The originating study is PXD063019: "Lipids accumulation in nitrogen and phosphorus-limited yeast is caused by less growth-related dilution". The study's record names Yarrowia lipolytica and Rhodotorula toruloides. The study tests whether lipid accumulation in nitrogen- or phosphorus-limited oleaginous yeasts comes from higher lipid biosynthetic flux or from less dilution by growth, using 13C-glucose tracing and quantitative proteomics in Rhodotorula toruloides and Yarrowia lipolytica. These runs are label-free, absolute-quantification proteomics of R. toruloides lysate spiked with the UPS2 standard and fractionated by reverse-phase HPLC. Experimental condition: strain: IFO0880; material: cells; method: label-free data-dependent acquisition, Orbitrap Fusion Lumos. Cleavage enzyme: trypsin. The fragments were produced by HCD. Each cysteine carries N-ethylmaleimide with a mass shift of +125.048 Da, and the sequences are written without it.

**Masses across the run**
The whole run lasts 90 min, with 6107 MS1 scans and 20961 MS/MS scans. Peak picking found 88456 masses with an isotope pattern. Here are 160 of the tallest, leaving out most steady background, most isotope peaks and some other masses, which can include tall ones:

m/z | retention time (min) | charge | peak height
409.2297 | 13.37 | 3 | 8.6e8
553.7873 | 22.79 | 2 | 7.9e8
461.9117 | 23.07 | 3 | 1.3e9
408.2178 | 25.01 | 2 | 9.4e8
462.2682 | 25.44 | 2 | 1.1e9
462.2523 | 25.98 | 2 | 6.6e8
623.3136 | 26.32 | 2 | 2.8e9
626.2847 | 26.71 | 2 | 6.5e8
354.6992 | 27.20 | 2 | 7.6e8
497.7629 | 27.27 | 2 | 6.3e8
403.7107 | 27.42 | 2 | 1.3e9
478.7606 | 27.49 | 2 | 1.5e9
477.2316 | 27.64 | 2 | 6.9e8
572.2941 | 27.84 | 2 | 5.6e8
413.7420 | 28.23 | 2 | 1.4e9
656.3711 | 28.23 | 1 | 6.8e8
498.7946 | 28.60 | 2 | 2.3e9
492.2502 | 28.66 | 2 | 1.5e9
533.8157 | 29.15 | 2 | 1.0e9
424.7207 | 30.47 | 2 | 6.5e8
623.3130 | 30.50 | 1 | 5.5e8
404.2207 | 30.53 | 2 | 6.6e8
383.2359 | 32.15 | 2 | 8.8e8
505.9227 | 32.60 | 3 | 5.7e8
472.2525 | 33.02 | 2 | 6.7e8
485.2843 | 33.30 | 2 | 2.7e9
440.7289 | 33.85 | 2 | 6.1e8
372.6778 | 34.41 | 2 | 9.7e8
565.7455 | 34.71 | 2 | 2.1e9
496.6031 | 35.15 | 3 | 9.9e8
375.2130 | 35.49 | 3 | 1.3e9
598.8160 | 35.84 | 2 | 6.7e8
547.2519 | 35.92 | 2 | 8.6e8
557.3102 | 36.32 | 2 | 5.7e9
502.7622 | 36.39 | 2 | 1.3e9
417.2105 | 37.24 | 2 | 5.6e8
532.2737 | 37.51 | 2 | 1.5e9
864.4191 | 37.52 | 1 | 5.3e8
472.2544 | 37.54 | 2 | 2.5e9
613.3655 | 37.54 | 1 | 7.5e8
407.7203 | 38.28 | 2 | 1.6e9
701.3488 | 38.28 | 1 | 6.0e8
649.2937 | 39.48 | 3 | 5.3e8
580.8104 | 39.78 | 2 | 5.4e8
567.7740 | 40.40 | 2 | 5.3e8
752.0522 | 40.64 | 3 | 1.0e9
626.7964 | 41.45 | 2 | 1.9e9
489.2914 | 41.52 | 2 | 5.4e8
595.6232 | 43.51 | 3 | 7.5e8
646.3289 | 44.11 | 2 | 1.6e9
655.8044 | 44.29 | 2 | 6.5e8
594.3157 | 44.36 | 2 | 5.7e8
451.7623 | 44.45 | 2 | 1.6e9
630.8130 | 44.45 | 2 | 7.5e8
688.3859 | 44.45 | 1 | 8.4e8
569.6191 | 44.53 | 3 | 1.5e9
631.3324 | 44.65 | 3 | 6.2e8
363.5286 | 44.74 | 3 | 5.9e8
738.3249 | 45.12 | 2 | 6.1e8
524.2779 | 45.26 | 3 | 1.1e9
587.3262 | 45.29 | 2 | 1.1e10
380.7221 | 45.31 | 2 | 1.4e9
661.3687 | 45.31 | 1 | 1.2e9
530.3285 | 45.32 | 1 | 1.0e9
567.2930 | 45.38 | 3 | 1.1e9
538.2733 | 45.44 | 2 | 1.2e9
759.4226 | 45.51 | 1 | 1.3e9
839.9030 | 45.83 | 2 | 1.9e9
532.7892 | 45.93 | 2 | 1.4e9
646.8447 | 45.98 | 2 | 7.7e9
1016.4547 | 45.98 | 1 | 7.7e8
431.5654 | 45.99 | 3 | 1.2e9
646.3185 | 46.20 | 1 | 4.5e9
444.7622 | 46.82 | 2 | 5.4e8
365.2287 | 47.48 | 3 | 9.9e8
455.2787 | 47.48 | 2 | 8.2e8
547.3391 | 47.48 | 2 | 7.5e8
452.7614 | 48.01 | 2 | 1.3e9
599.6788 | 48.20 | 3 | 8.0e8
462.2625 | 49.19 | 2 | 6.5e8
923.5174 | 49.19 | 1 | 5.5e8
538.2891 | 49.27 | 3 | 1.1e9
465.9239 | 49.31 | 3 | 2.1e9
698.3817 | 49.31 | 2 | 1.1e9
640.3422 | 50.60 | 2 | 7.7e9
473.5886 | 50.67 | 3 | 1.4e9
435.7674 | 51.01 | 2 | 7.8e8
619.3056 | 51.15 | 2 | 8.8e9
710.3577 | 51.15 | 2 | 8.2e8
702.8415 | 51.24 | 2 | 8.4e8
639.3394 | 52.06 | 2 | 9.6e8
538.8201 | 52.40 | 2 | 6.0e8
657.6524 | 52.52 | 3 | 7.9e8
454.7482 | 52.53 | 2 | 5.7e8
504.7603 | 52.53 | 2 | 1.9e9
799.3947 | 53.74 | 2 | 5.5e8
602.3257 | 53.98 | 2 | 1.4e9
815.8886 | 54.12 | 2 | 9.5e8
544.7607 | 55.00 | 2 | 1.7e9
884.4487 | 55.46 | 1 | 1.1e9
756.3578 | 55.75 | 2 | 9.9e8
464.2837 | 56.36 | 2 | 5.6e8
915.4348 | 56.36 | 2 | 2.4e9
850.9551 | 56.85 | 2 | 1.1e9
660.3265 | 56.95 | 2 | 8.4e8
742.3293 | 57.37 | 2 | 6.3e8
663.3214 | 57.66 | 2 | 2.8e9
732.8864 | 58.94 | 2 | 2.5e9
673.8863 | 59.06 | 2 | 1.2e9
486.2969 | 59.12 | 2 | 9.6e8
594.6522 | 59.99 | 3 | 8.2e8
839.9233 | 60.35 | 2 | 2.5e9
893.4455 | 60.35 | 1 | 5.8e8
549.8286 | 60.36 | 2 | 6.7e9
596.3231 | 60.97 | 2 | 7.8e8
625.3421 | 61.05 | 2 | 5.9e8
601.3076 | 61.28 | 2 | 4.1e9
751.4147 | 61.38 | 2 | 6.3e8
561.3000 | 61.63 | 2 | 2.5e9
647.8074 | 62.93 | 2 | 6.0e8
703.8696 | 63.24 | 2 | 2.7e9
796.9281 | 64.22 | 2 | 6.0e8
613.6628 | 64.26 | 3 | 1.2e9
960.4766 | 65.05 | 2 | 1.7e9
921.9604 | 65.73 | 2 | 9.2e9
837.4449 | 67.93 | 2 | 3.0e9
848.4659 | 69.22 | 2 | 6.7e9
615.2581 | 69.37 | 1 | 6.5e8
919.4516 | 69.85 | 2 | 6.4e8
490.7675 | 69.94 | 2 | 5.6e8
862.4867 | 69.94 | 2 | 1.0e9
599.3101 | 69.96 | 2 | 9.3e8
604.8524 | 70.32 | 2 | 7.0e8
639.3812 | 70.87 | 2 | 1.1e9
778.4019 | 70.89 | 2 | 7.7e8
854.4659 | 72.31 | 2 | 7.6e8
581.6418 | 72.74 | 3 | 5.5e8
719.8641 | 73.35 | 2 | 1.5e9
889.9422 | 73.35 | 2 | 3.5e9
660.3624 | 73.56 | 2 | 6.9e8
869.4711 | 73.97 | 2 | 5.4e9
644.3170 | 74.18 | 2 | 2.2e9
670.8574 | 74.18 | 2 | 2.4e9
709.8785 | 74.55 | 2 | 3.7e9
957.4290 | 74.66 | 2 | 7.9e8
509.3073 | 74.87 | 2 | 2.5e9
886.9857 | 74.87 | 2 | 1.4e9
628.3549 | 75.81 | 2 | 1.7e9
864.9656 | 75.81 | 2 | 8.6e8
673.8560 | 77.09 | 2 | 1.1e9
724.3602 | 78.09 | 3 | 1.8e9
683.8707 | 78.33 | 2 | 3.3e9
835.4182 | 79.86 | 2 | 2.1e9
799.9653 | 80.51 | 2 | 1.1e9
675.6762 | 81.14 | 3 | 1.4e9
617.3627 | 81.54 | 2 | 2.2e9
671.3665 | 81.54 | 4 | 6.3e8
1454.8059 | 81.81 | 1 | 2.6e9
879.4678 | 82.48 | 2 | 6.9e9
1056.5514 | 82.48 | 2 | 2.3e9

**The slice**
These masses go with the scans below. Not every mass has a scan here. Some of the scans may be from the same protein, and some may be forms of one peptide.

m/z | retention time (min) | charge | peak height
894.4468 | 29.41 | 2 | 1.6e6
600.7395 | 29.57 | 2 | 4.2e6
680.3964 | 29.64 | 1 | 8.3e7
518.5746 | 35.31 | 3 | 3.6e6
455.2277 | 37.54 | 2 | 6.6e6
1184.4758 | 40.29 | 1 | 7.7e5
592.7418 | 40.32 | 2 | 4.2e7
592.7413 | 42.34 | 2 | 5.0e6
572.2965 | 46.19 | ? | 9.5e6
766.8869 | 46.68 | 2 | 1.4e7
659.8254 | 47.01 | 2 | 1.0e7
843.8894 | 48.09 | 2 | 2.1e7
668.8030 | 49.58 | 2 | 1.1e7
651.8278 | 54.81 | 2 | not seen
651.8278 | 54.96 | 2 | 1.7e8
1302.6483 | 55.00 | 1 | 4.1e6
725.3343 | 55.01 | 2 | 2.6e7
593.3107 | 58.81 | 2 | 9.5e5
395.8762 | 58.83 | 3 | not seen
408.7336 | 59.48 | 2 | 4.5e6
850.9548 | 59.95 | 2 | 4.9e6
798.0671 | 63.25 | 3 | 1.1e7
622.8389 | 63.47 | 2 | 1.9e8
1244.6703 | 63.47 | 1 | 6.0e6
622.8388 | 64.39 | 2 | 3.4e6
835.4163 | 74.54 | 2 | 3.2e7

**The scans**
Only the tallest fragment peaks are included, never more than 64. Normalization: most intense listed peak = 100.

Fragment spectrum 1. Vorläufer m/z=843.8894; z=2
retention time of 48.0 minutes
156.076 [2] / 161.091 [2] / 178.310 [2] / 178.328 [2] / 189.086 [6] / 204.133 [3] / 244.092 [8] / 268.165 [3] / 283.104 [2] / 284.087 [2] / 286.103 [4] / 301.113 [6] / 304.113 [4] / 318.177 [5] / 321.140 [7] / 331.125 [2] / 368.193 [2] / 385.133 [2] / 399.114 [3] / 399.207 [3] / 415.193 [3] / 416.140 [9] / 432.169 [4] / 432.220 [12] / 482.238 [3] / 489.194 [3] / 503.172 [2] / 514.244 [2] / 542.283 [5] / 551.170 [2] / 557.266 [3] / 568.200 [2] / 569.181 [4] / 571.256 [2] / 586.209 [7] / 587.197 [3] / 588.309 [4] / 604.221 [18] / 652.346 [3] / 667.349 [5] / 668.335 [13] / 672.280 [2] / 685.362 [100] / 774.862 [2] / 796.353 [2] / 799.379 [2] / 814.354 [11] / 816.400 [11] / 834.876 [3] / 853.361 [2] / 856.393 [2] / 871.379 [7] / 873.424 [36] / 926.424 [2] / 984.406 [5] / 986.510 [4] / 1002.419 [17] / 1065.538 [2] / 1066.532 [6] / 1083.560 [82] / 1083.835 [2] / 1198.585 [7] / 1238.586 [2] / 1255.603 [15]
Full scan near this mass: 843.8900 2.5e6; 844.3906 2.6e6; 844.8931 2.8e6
First choice: TSDQGDPLGMPGVNNGK
Assignment confidence: confident, 99%
Source protein: BY PROTMAP: gi|472581364|gb|EMS19103.1| DnaJ family protein [Rhodosporidium toruloides NP11] gi|647395449|emb|CDR36869.1| RHTO0S02e07910g1_1 [Rhodosporidium toruloides] (FGENESH: predicted gene_8.242, A0A0K3CMW5)
Peak annotations: a2 (161.091), b2 (189.086), y2 (204.133), internal-DQ (244.092), internal-PLG (268.165), b3-H2O (286.103), internal-DQG (301.113), b3 (304.113), y3 (318.177), internal-SDQ (331.125), internal-PGVN (368.193), internal-PLGM (399.207), y4-NH3 (415.193), internal-DQGD (416.140), b4 (432.169), y4 (432.220), internal-PGVNN (482.238), b5 (489.194), y11++ (542.283), b6-H2O (586.209), b6-NH3 (587.197), y6 (588.309), b6 (604.221), y7-NH3 (668.335), y7 (685.362), b8-H2O (796.353), y8-NH3 (799.379), b8 (814.354), y8 (816.400), precursor-H2O++ (834.876), b9-H2O (853.361), y9-NH3 (856.393), b9 (871.379), y9 (873.424), b10-H2O (984.406), y10 (986.510), b10 (1002.419), y11-NH3 (1066.532), y11 (1083.560), y12 (1198.585), y13-NH3 (1238.586), y13 (1255.603)

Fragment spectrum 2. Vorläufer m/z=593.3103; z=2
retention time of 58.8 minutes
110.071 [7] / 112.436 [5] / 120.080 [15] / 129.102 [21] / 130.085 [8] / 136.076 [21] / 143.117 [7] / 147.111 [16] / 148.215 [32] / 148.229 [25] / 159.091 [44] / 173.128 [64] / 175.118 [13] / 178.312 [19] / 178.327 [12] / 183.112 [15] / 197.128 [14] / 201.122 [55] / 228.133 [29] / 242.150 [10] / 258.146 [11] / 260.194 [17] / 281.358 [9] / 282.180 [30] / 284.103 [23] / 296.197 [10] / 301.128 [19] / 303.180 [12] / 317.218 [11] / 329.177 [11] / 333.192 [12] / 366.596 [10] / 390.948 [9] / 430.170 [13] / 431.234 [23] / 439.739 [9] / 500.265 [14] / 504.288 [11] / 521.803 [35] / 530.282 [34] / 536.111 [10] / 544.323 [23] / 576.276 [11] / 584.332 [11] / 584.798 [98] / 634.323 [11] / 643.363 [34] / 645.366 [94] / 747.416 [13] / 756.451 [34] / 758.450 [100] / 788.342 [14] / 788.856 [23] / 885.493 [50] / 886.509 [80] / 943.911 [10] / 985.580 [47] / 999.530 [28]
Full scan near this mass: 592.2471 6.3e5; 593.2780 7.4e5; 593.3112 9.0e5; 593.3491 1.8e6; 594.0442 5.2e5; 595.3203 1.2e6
First choice: WNELLAHFR
Assignment confidence: confident, 99%
Source protein: Vacuolar protein 14 C-terminal Fig4p binding-domain containing protein (AAT19DRAFT_13903, A0A2T0AA41)
Peak annotations: imm H (110.071), imm F (120.080), imm W (159.091), y1 (175.118), b2-NH3 (284.103), b2 (301.128), b3 (430.170), y8++ (500.265), y4 (530.282), precursor-NH3++ (584.798), y5 (643.363), y6 (756.451), y7 (885.493), y8 (999.530)

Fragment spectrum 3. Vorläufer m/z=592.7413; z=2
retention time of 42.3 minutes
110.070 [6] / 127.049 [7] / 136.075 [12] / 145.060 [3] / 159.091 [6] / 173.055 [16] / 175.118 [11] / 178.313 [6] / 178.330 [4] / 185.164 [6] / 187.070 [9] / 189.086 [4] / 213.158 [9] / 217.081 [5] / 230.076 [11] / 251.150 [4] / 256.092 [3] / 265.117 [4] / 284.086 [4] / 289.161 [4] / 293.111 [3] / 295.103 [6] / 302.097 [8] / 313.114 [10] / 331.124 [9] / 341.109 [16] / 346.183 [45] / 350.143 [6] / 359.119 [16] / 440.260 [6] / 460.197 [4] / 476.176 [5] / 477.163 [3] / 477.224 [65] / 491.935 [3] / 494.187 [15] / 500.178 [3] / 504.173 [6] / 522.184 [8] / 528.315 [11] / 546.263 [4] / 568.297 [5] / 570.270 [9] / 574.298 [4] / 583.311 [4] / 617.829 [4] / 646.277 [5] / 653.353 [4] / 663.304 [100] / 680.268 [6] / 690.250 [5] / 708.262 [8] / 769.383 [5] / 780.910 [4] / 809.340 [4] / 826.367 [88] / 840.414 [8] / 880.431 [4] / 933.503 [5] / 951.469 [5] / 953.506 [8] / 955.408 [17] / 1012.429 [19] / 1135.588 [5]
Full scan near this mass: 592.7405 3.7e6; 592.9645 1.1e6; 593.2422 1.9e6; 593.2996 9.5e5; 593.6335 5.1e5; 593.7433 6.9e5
First choice: GDGEYWMGNR
Assignment confidence: confident, 99%
Source protein: RNA polymerase II-associated protein (FGENESH: predicted gene_1.240, A0A0K3C479)
Peak annotations: imm Y (136.075), a2 (145.060), imm W (159.091), b2 (173.055), y1 (175.118), internal-GE (187.070), b3 (230.076), internal-EY-CO (265.117), internal-DGE-H2O (284.086), y2 (289.161), internal-EY (293.111), internal-DGE (302.097), a4 (331.124), b4-H2O (341.109), y3 (346.183), b4 (359.119), y4-NH3 (460.197), y4 (477.224), a5 (494.187), b5-H2O (504.173), b5 (522.184), y5-NH3 (646.277), y5 (663.304), a6 (680.268), b6-H2O (690.250), b6 (708.262), y6-NH3 (809.340), y6 (826.367), y7 (955.408), y8 (1012.429)
Looks chimeric with: SESPAAVALATDSHPPAR (3+, m/z 592.97): b2 (217.081), y4 (440.260), y8 (880.431), y9 (951.469), y11 (1135.588)

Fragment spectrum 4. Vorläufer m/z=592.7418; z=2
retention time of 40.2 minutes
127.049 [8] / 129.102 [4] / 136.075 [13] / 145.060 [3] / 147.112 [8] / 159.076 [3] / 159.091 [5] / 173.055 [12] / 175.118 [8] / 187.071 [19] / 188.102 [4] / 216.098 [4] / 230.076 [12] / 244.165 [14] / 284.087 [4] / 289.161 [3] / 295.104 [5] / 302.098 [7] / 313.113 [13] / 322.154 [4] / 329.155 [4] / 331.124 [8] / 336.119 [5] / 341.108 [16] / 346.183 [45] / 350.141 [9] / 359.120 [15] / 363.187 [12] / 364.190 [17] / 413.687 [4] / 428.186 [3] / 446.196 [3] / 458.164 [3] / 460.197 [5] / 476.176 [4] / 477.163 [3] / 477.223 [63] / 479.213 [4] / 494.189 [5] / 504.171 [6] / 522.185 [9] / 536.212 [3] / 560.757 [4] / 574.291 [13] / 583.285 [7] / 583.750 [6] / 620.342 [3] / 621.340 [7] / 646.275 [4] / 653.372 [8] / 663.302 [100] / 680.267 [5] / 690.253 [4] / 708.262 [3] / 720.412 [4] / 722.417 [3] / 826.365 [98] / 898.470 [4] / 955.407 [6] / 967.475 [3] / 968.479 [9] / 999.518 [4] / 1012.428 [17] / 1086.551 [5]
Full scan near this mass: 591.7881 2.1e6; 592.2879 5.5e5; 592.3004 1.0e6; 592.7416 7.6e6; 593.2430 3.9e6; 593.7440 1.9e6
The same precursor as scan 3, but 2 min earlier. Recurring here: scan 3's y1, y2, y3, y4, y5, y6, y7 and y8.
First choice: GDGEYWMGNR
Assignment confidence: confident, 99%
Source protein: RNA polymerase II-associated protein (FGENESH: predicted gene_1.240, A0A0K3C479)
Peak annotations: imm Y (136.075), a2 (145.060), internal-GE-CO (159.076), imm W (159.091), b2 (173.055), y1 (175.118), internal-GE (187.071), b3 (230.076), internal-DGE-H2O (284.087), y2 (289.161), internal-DGE (302.098), y3-NH3 (329.155), a4 (331.124), b4-H2O (341.108), y3 (346.183), b4 (359.120), y6++ (413.687), y4-NH3 (460.197), y4 (477.223), a5 (494.189), b5-H2O (504.171), b5 (522.185), internal-GEYW (536.212), y5-NH3 (646.275), y5 (663.302), a6 (680.267), b6-H2O (690.253), b6 (708.262), y6 (826.365), y7 (955.407), y8 (1012.428)

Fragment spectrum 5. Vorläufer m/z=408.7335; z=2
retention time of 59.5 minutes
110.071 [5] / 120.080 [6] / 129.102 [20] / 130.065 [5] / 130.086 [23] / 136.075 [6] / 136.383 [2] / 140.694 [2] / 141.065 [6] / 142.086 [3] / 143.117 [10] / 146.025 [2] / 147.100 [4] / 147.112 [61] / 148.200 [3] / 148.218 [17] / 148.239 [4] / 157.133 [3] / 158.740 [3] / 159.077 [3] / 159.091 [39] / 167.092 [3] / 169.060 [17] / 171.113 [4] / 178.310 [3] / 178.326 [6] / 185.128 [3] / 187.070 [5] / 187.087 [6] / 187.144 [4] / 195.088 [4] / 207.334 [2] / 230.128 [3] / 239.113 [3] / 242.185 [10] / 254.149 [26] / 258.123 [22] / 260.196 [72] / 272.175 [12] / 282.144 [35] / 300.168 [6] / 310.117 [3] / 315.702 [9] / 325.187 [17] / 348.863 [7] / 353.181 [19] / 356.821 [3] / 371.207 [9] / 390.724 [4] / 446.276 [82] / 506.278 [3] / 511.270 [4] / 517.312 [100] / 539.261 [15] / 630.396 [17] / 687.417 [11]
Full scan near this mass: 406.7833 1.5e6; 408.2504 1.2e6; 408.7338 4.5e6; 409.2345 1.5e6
First choice: EGLAWLK
Assignment confidence: confident, 99%
Source protein: Enzyme activator (FGENESH: predicted gene_10.77, A0A0K3CIA8)
Peak annotations: y1-H2O (129.102), y1-NH3 (130.086), internal-GL-CO (143.117), y1 (147.112), internal-LA-CO (157.133), a2 (159.077), imm W (159.091), b2-H2O (169.060), internal-GL (171.113), internal-LA (185.128), b2 (187.070), internal-AW-CO (230.128), y2-H2O (242.185), internal-AW (258.123), y2 (260.196), internal-WL-CO (272.175), b3-H2O (282.144), internal-WL (300.168), y5++ (315.702), b4-H2O (353.181), internal-LAW (371.207), y3 (446.276), y4 (517.312), b5-H2O (539.261), y5 (630.396), y6 (687.417)

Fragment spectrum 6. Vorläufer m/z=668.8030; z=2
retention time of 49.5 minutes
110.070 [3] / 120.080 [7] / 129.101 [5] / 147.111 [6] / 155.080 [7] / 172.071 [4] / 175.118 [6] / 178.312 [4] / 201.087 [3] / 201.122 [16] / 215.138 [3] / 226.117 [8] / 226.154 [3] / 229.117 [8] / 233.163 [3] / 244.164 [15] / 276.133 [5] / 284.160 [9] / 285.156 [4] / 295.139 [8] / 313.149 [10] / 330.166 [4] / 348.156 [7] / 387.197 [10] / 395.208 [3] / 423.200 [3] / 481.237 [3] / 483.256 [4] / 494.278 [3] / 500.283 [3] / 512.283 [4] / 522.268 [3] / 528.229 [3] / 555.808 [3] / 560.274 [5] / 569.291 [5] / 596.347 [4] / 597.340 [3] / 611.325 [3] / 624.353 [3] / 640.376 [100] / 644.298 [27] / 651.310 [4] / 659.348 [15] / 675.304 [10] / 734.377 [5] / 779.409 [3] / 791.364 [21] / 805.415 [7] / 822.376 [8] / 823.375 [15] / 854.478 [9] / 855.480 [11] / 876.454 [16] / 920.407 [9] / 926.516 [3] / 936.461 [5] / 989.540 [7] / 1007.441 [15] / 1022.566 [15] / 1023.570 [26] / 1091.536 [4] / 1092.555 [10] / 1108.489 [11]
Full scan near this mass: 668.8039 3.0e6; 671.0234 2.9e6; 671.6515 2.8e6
First choice: DLTSEFPEGEGR
Assignment confidence: confident, 99%
Source protein: RNA polymerase II-associated protein (FGENESH: predicted gene_1.240, A0A0K3C479)
Peak annotations: imm F (120.080), y1 (175.118), a2 (201.122), b2 (229.117), b3 (330.166), b5-H2O (528.229), y6 (644.298), y7 (791.364), y8 (920.407), y9 (1007.441), y10 (1108.489)

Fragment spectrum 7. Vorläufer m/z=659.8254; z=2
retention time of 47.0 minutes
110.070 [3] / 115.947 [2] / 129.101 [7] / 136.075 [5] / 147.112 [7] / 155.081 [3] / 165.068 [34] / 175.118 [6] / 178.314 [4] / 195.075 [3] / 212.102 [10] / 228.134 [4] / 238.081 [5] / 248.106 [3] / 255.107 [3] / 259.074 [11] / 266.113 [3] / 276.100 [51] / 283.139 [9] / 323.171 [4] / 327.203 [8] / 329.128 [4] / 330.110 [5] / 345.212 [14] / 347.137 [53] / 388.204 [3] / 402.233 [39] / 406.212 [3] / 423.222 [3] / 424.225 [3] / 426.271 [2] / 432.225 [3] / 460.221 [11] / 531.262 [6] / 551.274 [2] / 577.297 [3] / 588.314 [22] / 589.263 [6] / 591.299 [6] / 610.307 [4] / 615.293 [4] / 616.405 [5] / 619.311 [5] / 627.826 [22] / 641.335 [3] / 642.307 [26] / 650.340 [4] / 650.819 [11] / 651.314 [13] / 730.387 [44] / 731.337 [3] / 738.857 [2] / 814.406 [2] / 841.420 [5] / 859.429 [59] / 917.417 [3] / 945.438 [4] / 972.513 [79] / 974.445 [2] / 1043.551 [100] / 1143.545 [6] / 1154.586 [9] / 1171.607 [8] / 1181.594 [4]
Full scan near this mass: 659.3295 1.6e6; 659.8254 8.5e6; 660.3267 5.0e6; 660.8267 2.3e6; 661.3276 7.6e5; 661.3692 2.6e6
First choice: M[Oxidation]QALEAAWGPTK
Assignment confidence: confident, 99%
Source protein: BY PROTMAP: gi|472581364|gb|EMS19103.1| DnaJ family protein [Rhodosporidium toruloides NP11] gi|647395449|emb|CDR36869.1| RHTO0S02e07910g1_1 [Rhodosporidium toruloides] (FGENESH: predicted gene_8.242, A0A0K3CMW5)
Peak annotations: y1-H2O (129.101), y1 (147.112), internal-GP (155.081), b2-CH4SO (212.102), a2 (248.106), b2-NH3 (259.074), b2 (276.100), b3-CH4SO (283.139), y3-H2O (327.203), b3-H2O (329.128), b3-NH3 (330.110), y3 (345.212), b3 (347.137), y4 (402.233), a4 (432.225), b4 (460.221), y11-H2O++ (577.297), y5 (588.314), b5 (589.263), precursor-CH4SO++ (627.826), y6-H2O (641.335), precursor-H2O++ (650.819), precursor-NH3++ (651.314), y7 (730.387), b7 (731.337), y8-H2O (841.420), y8 (859.429), b8 (917.417), y9 (972.513), b9 (974.445), y10 (1043.551), y11-NH3 (1154.586), y11 (1171.607)

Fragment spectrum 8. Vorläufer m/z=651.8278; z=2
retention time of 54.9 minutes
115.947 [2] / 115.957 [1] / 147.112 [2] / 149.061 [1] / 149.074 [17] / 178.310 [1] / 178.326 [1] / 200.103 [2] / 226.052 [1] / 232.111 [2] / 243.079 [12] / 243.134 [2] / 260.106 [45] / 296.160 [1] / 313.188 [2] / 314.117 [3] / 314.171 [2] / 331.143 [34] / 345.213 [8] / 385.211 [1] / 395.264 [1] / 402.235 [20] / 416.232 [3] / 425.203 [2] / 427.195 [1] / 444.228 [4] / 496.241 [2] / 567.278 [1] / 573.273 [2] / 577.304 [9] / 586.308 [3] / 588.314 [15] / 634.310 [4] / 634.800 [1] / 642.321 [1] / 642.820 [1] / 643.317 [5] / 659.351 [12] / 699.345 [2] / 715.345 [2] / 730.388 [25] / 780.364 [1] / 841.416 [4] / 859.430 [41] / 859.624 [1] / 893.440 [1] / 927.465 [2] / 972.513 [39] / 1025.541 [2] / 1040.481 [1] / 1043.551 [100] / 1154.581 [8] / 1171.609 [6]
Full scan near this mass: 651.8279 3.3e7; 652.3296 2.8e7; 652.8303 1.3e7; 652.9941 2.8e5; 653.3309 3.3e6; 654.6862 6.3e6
Against scan 7, this peptide measures about 16.00 Da lighter. The peaks in common include that scan's y3, y4, y5, y7, y8, y9, y10 and y11. Shifted by that mass: scan 7's b2 to 260.106, b3 to 331.143, b4 to 444.228, b5 to 573.273, b7 to 715.345.
First choice: MQALEAAWGPTK
Assignment confidence: confident, 99%
Source protein: BY PROTMAP: gi|472581364|gb|EMS19103.1| DnaJ family protein [Rhodosporidium toruloides NP11] gi|647395449|emb|CDR36869.1| RHTO0S02e07910g1_1 [Rhodosporidium toruloides] (FGENESH: predicted gene_8.242, A0A0K3CMW5)
Peak annotations: y1 (147.112), internal-QA (200.103), a2 (232.111), b2-NH3 (243.079), internal-LE (243.134), b2 (260.106), internal-ALE-H2O (296.160), internal-QAL (313.188), b3-NH3 (314.117), internal-ALE (314.171), b3 (331.143), y3 (345.213), y4-NH3 (385.211), y4 (402.235), a4 (416.232), b4 (444.228), b5 (573.273), y11-H2O++ (577.304), y11++ (586.308), y5 (588.314), y6-NH3 (642.321), precursor-H2O++ (642.820), precursor-NH3++ (643.317), y6 (659.351), b7 (715.345), y7 (730.388), y8-H2O (841.416), y8 (859.430), y9 (972.513), y10-H2O (1025.541), y10 (1043.551), y11-NH3 (1154.581), y11 (1171.609)

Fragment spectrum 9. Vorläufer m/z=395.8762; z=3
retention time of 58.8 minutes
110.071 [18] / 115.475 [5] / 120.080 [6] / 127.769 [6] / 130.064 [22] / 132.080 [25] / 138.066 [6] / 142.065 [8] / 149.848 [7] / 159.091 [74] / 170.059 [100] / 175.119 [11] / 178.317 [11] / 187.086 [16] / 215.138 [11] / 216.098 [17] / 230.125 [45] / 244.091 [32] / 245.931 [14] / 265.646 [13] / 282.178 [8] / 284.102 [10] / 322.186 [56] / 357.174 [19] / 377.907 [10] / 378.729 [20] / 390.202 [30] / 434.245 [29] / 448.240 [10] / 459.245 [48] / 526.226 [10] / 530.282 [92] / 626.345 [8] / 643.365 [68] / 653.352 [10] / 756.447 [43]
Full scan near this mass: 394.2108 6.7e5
Same neutral mass as scan 2, at another charge and at about the same time. The peaks in common include scan 2's y1, y4, y5 and y6.
First choice: WNELLAHFR
Assignment confidence: confident, 99%
Source protein: Vacuolar protein 14 C-terminal Fig4p binding-domain containing protein (AAT19DRAFT_13903, A0A2T0AA41)
Peak annotations: imm H (110.071), imm F (120.080), imm W (159.091), y1 (175.119), internal-NE-CO (216.098), y3++ (230.125), internal-NE (244.091), y4++ (265.646), b2-NH3 (284.102), y2 (322.186), internal-NEL (357.174), y6++ (378.729), precursor-NH3+++ (390.202), y7-H2O++ (434.245), y3 (459.245), b4-NH3 (526.226), y4 (530.282), y5-NH3 (626.345), y5 (643.365), y6 (756.447)

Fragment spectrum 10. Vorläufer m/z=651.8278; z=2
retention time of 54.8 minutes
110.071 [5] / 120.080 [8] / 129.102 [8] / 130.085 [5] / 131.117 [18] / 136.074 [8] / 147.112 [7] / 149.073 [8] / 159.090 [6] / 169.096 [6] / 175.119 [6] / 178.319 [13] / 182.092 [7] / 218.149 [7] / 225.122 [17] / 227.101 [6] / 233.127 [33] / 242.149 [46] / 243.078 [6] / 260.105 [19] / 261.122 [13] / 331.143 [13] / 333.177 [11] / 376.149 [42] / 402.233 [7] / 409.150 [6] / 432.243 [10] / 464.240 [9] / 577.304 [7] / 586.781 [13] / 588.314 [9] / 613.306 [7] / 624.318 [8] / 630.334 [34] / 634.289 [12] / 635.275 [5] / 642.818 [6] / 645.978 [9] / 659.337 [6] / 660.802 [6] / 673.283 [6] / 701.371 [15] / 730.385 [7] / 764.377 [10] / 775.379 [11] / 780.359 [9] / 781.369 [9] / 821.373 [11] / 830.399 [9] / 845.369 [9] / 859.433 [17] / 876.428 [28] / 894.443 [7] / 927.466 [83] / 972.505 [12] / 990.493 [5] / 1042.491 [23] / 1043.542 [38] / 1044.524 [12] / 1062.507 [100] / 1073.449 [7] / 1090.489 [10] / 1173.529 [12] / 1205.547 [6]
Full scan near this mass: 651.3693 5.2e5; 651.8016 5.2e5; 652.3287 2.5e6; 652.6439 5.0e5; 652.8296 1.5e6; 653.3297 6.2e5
The same precursor as scan 8 and at about the same time. The peaks in common include scan 8's b3, y1, y4, y5, y7, y8, y9 and y10.
First choice: MQALEAAWGPTK
Assignment confidence: confident, 99%
Source protein: BY PROTMAP: gi|472581364|gb|EMS19103.1| DnaJ family protein [Rhodosporidium toruloides NP11] gi|647395449|emb|CDR36869.1| RHTO0S02e07910g1_1 [Rhodosporidium toruloides] (FGENESH: predicted gene_8.242, A0A0K3CMW5)
Peak annotations: y1-H2O (129.102), y1-NH3 (130.085), y1 (147.112), imm W (159.090), b2-NH3 (243.078), b2 (260.105), b3 (331.143), y4 (402.233), y11-H2O++ (577.304), y5 (588.314), precursor-H2O++ (642.818), y7 (730.385), y8 (859.433), y9 (972.505), y10 (1043.542)

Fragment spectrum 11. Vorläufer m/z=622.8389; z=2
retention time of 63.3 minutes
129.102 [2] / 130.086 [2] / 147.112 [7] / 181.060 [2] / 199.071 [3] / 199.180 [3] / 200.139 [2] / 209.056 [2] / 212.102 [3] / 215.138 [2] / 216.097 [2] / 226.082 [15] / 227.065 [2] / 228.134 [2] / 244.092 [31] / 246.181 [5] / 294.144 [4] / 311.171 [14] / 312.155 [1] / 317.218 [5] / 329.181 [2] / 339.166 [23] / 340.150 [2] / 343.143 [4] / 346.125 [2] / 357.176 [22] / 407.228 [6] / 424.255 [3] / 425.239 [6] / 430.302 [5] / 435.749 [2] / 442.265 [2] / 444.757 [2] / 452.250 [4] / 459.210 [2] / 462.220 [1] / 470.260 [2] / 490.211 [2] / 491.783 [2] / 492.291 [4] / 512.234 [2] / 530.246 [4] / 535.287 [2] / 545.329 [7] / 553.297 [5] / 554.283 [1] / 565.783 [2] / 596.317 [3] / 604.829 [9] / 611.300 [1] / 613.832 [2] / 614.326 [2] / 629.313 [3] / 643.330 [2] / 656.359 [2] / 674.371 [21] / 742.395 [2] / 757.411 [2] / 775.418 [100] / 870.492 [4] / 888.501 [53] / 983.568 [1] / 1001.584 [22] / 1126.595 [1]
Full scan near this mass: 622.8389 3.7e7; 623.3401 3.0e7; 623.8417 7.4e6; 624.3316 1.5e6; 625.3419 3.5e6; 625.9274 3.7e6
First choice: ENLLTEDLAVK
Assignment confidence: confident, 99%
Source protein: BY PROTMAP: gi|472581364|gb|EMS19103.1| DnaJ family protein [Rhodosporidium toruloides NP11] gi|647395449|emb|CDR36869.1| RHTO0S02e07910g1_1 [Rhodosporidium toruloides] (FGENESH: predicted gene_8.242, A0A0K3CMW5)
Peak annotations: y1-H2O (129.102), y1-NH3 (130.086), y1 (147.112), internal-NL-CO (200.139), internal-LT (215.138), a2 (216.097), b2-H2O (226.082), b2-NH3 (227.065), internal-NL (228.134), b2 (244.092), y2 (246.181), y3 (317.218), a3 (329.181), b3-H2O (339.166), b3-NH3 (340.150), internal-TED (346.125), b3 (357.176), y4 (430.302), y8-H2O++ (435.749), a4 (442.265), y8++ (444.757), b4-H2O (452.250), internal-LTED (459.210), b4 (470.260), y9-H2O++ (492.291), y5 (545.329), b5-H2O (553.297), b5-NH3 (554.283), precursor-H2O++ (613.832), precursor-NH3++ (614.326), y6-H2O (656.359), y6 (674.371), y7-H2O (757.411), y7 (775.418), y8-H2O (870.492), y8 (888.501), y9-H2O (983.568), y9 (1001.584)

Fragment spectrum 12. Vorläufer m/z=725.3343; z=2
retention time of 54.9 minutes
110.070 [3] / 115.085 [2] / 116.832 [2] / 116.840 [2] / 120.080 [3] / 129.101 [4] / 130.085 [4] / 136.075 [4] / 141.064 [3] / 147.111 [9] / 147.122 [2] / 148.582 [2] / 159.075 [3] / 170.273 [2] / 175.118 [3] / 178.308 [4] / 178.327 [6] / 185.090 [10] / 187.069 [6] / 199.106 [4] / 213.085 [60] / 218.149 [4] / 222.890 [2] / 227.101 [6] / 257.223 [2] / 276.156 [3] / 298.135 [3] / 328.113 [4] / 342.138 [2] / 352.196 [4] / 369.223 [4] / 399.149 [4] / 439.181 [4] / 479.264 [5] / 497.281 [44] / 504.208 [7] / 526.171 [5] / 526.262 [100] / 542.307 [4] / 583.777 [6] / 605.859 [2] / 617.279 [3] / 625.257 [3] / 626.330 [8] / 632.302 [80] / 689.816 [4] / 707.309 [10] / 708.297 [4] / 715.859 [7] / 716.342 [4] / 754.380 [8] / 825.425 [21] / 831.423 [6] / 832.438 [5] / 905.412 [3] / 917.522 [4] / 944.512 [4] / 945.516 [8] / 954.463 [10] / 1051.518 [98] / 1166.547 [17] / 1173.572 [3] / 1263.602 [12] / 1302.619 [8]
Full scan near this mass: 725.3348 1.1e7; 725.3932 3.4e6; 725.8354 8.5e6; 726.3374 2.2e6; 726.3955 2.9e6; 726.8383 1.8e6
First choice: ADPDPEAQFNFAK
Assignment confidence: confident, 99%
Source protein: Enzyme activator (FGENESH: predicted gene_10.77, A0A0K3CIA8)
Peak annotations: imm F (120.080), y1-H2O (129.101), y1-NH3 (130.085), y1 (147.111), a2 (159.075), internal-DP-CO (185.090), b2 (187.069), internal-PE-CO (199.106), internal-DP (213.085), y2 (218.149), internal-PE (227.101), internal-DPD (328.113), b4 (399.149), internal-PDPE (439.181), y4 (479.264), y9++ (526.262), y10++ (583.777), y5 (626.330), y11++ (632.302), y12++ (689.816), y6 (754.380), y7 (825.425), y8 (954.463), y9 (1051.518), y10 (1166.547), y11 (1263.602)

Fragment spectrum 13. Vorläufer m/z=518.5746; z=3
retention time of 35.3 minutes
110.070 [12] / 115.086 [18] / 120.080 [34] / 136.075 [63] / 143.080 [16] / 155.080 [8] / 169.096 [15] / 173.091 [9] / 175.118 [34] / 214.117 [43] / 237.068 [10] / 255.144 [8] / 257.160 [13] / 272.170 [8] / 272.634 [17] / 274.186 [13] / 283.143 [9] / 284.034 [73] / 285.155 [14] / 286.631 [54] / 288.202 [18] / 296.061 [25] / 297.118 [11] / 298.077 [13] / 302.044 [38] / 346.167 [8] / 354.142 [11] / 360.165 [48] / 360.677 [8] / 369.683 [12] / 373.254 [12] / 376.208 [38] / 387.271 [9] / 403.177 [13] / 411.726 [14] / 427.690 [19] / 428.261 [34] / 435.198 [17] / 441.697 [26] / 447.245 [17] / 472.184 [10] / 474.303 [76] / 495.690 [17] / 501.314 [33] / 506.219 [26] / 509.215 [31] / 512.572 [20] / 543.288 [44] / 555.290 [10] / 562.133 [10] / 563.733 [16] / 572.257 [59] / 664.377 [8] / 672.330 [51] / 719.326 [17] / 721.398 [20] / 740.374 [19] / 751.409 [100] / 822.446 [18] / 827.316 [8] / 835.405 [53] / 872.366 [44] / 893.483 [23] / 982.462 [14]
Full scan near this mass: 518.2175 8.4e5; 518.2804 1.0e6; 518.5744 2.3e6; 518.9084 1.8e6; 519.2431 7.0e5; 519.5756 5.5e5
First choice: RYDHFYEN[Deamidated]GVPR
Assignment confidence: confident, 99%
Source protein: BY PROTMAP: gi|472581364|gb|EMS19103.1| DnaJ family protein [Rhodosporidium toruloides NP11] gi|647395449|emb|CDR36869.1| RHTO0S02e07910g1_1 [Rhodosporidium toruloides] (FGENESH: predicted gene_8.242, A0A0K3CMW5)
Peak annotations: imm H (110.070), imm F (120.080), imm Y (136.075), y1 (175.118), y2-NH3 (255.144), y2 (272.170), b4++ (286.631), b5++ (360.165), y4 (428.261), b3 (435.198), b6++ (441.697), b7++ (506.219), precursor-H2O+++ (512.572), y5 (543.288), b8++ (563.733), b4 (572.257), y6 (672.330), b5 (719.326), y8 (982.462)

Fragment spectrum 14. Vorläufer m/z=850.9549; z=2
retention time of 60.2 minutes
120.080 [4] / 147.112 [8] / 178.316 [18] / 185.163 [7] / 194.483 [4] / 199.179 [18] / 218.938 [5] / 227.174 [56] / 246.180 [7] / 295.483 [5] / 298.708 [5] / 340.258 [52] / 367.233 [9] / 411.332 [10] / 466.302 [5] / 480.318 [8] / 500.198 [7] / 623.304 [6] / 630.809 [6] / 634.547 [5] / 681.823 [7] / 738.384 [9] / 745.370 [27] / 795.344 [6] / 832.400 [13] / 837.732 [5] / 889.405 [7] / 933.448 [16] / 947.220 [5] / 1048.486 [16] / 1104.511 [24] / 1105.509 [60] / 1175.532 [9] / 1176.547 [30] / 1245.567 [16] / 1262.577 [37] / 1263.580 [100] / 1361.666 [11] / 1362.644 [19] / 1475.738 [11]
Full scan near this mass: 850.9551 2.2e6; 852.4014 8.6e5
First choice: LLLVSAGNTSPSAEDVK
Assignment confidence: confident, 99%
Source protein: 60s Acidic ribosomal protein-domain containing protein (FGENESH: predicted gene_9.127, A0A0K3CKG0)
Peak annotations: y1 (147.112), a2 (199.179), b2 (227.174), y2 (246.180), b3 (340.258), internal-PSAED (500.198), y7 (745.370), y8 (832.400), y9 (933.448), y11 (1104.511), y13 (1262.577)

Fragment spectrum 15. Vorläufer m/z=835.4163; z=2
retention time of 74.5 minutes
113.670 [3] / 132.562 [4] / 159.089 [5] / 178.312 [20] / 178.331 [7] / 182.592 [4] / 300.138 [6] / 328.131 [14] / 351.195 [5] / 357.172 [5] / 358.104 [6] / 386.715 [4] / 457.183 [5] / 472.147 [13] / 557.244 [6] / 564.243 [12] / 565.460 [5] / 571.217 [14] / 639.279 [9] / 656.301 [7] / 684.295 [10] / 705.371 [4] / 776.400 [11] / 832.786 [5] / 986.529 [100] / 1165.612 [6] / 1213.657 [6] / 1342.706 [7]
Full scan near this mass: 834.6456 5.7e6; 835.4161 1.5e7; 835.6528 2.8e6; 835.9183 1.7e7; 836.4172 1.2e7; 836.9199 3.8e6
First choice: unassigned

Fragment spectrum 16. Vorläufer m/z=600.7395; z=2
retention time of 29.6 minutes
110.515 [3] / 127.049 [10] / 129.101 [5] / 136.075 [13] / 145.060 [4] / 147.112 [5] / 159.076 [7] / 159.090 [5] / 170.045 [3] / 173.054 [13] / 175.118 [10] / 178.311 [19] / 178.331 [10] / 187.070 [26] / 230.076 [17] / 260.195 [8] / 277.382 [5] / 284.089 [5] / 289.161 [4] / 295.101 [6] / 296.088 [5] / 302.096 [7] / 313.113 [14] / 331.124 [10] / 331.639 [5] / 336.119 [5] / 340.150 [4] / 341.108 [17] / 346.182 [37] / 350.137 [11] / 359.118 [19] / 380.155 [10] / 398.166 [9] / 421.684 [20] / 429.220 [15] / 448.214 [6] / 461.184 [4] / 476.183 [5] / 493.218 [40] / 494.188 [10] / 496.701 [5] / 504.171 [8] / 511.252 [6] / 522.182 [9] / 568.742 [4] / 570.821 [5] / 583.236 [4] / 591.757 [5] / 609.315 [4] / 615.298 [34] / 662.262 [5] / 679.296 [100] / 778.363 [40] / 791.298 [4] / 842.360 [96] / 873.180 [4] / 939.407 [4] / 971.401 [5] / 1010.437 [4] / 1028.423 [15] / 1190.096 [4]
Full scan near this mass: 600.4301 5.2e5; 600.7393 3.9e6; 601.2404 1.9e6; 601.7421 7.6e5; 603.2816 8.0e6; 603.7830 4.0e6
Compared with scan 4, this peptide measures about 16.00 Da heavier. Recurring here: that scan's b2, b3, b4, b5, y1, y2 and y3. Moved by the same mass, divided by the ion's charge: scan 4's y4 to 493.218, y5 to 679.296, y6 to 842.360, y6++ to 421.684, y7 to 971.401.
First choice: GDGEYWM[Oxidation]GNR
Assignment confidence: confident, 99%
Source protein: RNA polymerase II-associated protein (FGENESH: predicted gene_1.240, A0A0K3C479)
Peak annotations: imm Y (136.075), a2 (145.060), internal-GE-CO (159.076), imm W (159.090), b2 (173.054), y1 (175.118), internal-GE (187.070), b3 (230.076), internal-DGE-H2O (284.089), y2 (289.161), internal-DGE (302.096), a4 (331.124), y5-NH3++ (331.639), y5++ (340.150), b4-H2O (341.108), y3 (346.182), b4 (359.118), y6++ (421.684), y4-CH4SO (429.220), y4 (493.218), a5 (494.188), b5-H2O (504.171), b5 (522.182), precursor-CH4SO++ (568.742), y5-CH4SO (615.298), y5 (679.296), y6-CH4SO (778.363), b7-CH4SO (791.298), y6 (842.360), y7 (971.401), y8 (1028.423)

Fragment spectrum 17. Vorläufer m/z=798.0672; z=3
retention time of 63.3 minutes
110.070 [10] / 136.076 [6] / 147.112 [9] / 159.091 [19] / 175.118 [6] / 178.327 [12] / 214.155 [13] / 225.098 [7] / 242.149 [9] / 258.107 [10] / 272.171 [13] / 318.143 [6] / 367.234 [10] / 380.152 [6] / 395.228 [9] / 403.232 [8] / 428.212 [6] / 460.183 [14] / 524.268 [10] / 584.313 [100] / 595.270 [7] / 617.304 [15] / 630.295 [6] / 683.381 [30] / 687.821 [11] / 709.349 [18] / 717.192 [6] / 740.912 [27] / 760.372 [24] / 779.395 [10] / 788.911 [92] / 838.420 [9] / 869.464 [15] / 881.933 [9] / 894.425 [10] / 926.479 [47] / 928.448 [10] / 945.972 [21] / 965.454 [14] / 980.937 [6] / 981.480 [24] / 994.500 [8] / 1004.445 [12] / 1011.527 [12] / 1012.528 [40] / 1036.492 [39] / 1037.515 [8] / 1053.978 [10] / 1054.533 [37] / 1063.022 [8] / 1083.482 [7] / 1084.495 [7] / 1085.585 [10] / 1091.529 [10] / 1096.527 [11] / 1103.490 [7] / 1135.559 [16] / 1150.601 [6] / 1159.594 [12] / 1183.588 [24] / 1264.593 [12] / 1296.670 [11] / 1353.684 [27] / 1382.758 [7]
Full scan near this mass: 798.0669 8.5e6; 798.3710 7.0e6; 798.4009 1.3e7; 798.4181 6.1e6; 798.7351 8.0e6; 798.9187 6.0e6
First choice: LPGYAGASPNPAHFPDQTPDVLK
Assignment confidence: confident, 99%
Source protein: Uncharacterized protein (FGENESH: predicted gene_1.606, A0A0K3C8C4)
Peak annotations: imm H (110.070), imm Y (136.076), y1 (147.112), b13++ (617.304), y22+++ (760.372), y15++ (838.420), y16++ (881.933), b10 (928.448), y18++ (945.972), y19++ (981.480), y9 (1012.528), y20++ (1063.022), y21++ (1091.529), b12 (1096.527), y10 (1159.594), y11 (1296.670)

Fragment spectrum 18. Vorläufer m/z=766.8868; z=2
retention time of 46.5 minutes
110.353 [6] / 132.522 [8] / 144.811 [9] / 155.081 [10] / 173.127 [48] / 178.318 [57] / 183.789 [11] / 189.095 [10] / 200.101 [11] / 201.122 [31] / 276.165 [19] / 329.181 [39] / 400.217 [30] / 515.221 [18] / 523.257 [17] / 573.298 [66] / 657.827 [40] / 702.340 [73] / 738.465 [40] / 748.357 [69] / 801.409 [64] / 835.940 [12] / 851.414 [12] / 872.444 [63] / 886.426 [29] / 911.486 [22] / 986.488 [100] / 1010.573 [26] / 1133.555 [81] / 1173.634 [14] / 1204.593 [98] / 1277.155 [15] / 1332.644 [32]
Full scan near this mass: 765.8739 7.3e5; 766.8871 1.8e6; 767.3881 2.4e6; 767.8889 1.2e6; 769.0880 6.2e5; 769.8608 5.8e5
First choice: TVQAFNAVEPAETR
Assignment confidence: confident, 99%
Source protein: BY PROTMAP: gi|472587257|gb|EMS24756.1| ABC transporter [Rhodosporidium toruloides NP11] gi|647401184|emb|CDR47255.1| RHTO0S14e01134g1_1 [Rhodosporidium toruloides] (FGENESH: predicted gene_2.547, A0A0K3CA36)
Peak annotations: a2 (173.127), internal-QA (200.101), b2 (201.122), y2 (276.165), b3 (329.181), b4 (400.217), y5 (573.298), y12-H2O++ (657.827), y6 (702.340), y7 (801.409), y8 (872.444), y9 (986.488), y10 (1133.555), y11 (1204.593), y12 (1332.644)

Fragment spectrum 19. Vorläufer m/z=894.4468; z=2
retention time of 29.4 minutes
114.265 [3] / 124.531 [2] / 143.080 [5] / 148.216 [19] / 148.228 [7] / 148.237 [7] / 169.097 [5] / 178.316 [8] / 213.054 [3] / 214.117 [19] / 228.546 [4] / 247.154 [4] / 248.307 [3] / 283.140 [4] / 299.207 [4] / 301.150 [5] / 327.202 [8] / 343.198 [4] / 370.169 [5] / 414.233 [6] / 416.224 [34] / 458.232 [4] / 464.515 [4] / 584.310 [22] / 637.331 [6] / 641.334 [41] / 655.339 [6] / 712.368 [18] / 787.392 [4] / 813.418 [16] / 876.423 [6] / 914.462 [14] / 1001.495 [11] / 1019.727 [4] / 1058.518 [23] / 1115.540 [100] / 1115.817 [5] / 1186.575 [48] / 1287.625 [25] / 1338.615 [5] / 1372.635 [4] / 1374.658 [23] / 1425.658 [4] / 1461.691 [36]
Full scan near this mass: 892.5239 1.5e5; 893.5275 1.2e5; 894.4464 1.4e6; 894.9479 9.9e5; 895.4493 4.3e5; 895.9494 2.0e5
First choice: AAALSSTAGGSTTAGPAPSGR
Assignment confidence: confident, 99%
Source protein: Vacuolar protein 14 C-terminal Fig4p binding-domain containing protein (AAT19DRAFT_13903, A0A2T0AA41)
Peak annotations: b2 (143.080), internal-PA (169.097), b3 (214.117), a4 (299.207), b4 (327.202), internal-AALS (343.198), b5 (414.233), y4 (416.224), y6 (584.310), y7 (641.334), b8-H2O (655.339), y8 (712.368), b10 (787.392), y9 (813.418), y10 (914.462), y11 (1001.495), y12 (1058.518), y13 (1115.540), y14 (1186.575), y15 (1287.625), y16 (1374.658), y17 (1461.691)

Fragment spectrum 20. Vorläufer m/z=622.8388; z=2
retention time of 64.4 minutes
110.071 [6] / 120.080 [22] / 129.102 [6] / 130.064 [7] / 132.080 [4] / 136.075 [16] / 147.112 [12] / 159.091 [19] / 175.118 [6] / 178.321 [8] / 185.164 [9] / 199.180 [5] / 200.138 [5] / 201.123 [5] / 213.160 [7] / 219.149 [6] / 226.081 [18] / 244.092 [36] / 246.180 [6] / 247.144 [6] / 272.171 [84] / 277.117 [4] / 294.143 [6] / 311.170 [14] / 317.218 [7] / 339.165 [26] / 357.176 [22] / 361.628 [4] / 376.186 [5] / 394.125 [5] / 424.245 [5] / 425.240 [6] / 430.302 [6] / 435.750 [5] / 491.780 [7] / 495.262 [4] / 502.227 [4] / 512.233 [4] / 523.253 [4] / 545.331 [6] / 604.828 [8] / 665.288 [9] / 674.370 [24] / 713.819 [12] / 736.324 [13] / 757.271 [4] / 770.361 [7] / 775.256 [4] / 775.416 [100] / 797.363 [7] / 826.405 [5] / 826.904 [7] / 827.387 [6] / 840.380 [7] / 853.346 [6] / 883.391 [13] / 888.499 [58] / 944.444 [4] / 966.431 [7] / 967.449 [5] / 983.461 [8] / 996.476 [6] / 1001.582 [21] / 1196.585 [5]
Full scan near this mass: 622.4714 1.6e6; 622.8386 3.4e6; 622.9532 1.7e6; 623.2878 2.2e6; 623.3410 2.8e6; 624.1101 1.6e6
The same precursor as scan 11. Shared peaks include that scan's y2, y3, y4, y5, y6, y7, y8 and y9.
First choice: ENLLTEDLAVK
Assignment confidence: confident, 99%
Source protein: BY PROTMAP: gi|472581364|gb|EMS19103.1| DnaJ family protein [Rhodosporidium toruloides NP11] gi|647395449|emb|CDR36869.1| RHTO0S02e07910g1_1 [Rhodosporidium toruloides] (FGENESH: predicted gene_8.242, A0A0K3CMW5)
Peak annotations: y1-H2O (129.102), y1 (147.112), b2-H2O (226.081), b2 (244.092), y2 (246.180), y3 (317.218), b3-H2O (339.165), b3 (357.176), y4 (430.302), y8-H2O++ (435.750), y5 (545.331), y6 (674.370), y7 (775.416), b7-H2O (797.363), y8 (888.499), y9 (1001.582)

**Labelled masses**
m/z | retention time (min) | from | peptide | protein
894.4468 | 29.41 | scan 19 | AAALSSTAGGSTTAGPAPSGR | Vacuolar protein 14 C-terminal Fig4p binding-domain containing protein (A0A2T0AA41)
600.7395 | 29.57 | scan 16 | GDGEYWM[Oxidation]GNR | RNA polymerase II-associated protein (A0A0K3C479)
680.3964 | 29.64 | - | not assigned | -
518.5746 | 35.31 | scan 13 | RYDHFYEN[Deamidated]GVPR | BY PROTMAP: gi|472581364|gb|EMS19103.1| DnaJ family protein [Rhodosporidium toruloides NP11] gi|647395449|emb|CDR36869.1| RHTO0S02e07910g1_1 [Rhodosporidium toruloides] (A0A0K3CMW5)
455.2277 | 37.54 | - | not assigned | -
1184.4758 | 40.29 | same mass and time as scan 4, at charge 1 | GDGEYWMGNR | RNA polymerase II-associated protein (A0A0K3C479)
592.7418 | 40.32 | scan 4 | GDGEYWMGNR | RNA polymerase II-associated protein (A0A0K3C479)
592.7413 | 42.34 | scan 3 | GDGEYWMGNR | RNA polymerase II-associated protein (A0A0K3C479)
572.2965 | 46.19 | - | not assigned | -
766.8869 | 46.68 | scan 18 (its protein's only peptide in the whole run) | TVQAFNAVEPAETR | BY PROTMAP: gi|472587257|gb|EMS24756.1| ABC transporter [Rhodosporidium toruloides NP11] gi|647401184|emb|CDR47255.1| RHTO0S14e01134g1_1 [Rhodosporidium toruloides] (A0A0K3CA36) (rests on one peptide)
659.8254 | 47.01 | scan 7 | M[Oxidation]QALEAAWGPTK | BY PROTMAP: gi|472581364|gb|EMS19103.1| DnaJ family protein [Rhodosporidium toruloides NP11] gi|647395449|emb|CDR36869.1| RHTO0S02e07910g1_1 [Rhodosporidium toruloides] (A0A0K3CMW5)
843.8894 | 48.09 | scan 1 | TSDQGDPLGMPGVNNGK | BY PROTMAP: gi|472581364|gb|EMS19103.1| DnaJ family protein [Rhodosporidium toruloides NP11] gi|647395449|emb|CDR36869.1| RHTO0S02e07910g1_1 [Rhodosporidium toruloides] (A0A0K3CMW5)
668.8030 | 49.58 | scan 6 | DLTSEFPEGEGR | RNA polymerase II-associated protein (A0A0K3C479)
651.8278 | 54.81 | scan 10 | MQALEAAWGPTK | BY PROTMAP: gi|472581364|gb|EMS19103.1| DnaJ family protein [Rhodosporidium toruloides NP11] gi|647395449|emb|CDR36869.1| RHTO0S02e07910g1_1 [Rhodosporidium toruloides] (A0A0K3CMW5)
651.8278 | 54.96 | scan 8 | MQALEAAWGPTK | BY PROTMAP: gi|472581364|gb|EMS19103.1| DnaJ family protein [Rhodosporidium toruloides NP11] gi|647395449|emb|CDR36869.1| RHTO0S02e07910g1_1 [Rhodosporidium toruloides] (A0A0K3CMW5)
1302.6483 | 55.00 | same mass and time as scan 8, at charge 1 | MQALEAAWGPTK | BY PROTMAP: gi|472581364|gb|EMS19103.1| DnaJ family protein [Rhodosporidium toruloides NP11] gi|647395449|emb|CDR36869.1| RHTO0S02e07910g1_1 [Rhodosporidium toruloides] (A0A0K3CMW5)
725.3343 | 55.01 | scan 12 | ADPDPEAQFNFAK | Enzyme activator (A0A0K3CIA8)
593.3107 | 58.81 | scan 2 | WNELLAHFR | Vacuolar protein 14 C-terminal Fig4p binding-domain containing protein (A0A2T0AA41)
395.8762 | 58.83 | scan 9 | WNELLAHFR | Vacuolar protein 14 C-terminal Fig4p binding-domain containing protein (A0A2T0AA41)
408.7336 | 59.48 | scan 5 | EGLAWLK | Enzyme activator (A0A0K3CIA8)
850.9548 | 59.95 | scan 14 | LLLVSAGNTSPSAEDVK | 60s Acidic ribosomal protein-domain containing protein (A0A0K3CKG0)
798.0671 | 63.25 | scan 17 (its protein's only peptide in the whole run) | LPGYAGASPNPAHFPDQTPDVLK | Uncharacterized protein (A0A0K3C8C4) (rests on one peptide)
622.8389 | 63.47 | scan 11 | ENLLTEDLAVK | BY PROTMAP: gi|472581364|gb|EMS19103.1| DnaJ family protein [Rhodosporidium toruloides NP11] gi|647395449|emb|CDR36869.1| RHTO0S02e07910g1_1 [Rhodosporidium toruloides] (A0A0K3CMW5)
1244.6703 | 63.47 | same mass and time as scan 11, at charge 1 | ENLLTEDLAVK | BY PROTMAP: gi|472581364|gb|EMS19103.1| DnaJ family protein [Rhodosporidium toruloides NP11] gi|647395449|emb|CDR36869.1| RHTO0S02e07910g1_1 [Rhodosporidium toruloides] (A0A0K3CMW5)
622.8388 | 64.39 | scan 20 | ENLLTEDLAVK | BY PROTMAP: gi|472581364|gb|EMS19103.1| DnaJ family protein [Rhodosporidium toruloides NP11] gi|647395449|emb|CDR36869.1| RHTO0S02e07910g1_1 [Rhodosporidium toruloides] (A0A0K3CMW5)
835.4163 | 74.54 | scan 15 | not assigned | -

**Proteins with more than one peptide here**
- Scans 1, 7, 8, 10, 11, 13 and 20: 4 peptides of BY PROTMAP: gi|472581364|gb|EMS19103.1| DnaJ family protein [Rhodosporidium toruloides NP11] gi|647395449|emb|CDR36869.1| RHTO0S02e07910g1_1 [Rhodosporidium toruloides] (FGENESH: predicted gene_8.242, A0A0K3CMW5). These scans cover residues 106-117, 167-178, 191-207 and 232-242 of its 337 residues.
- Scans 2, 9 and 19: 2 peptides of Vacuolar protein 14 C-terminal Fig4p binding-domain containing protein (AAT19DRAFT_13903, A0A2T0AA41). These scans cover residues 959-967 and 974-994 of its 1126 residues.
- Scans 3, 4, 6 and 16: 2 peptides of RNA polymerase II-associated protein (FGENESH: predicted gene_1.240, A0A0K3C479). These scans cover residues 78-87 and 263-274 of its 463 residues.
- Scans 5 and 12: 2 peptides of Enzyme activator (FGENESH: predicted gene_10.77, A0A0K3CIA8). These scans cover residues 538-550 and 697-703 of its 928 residues.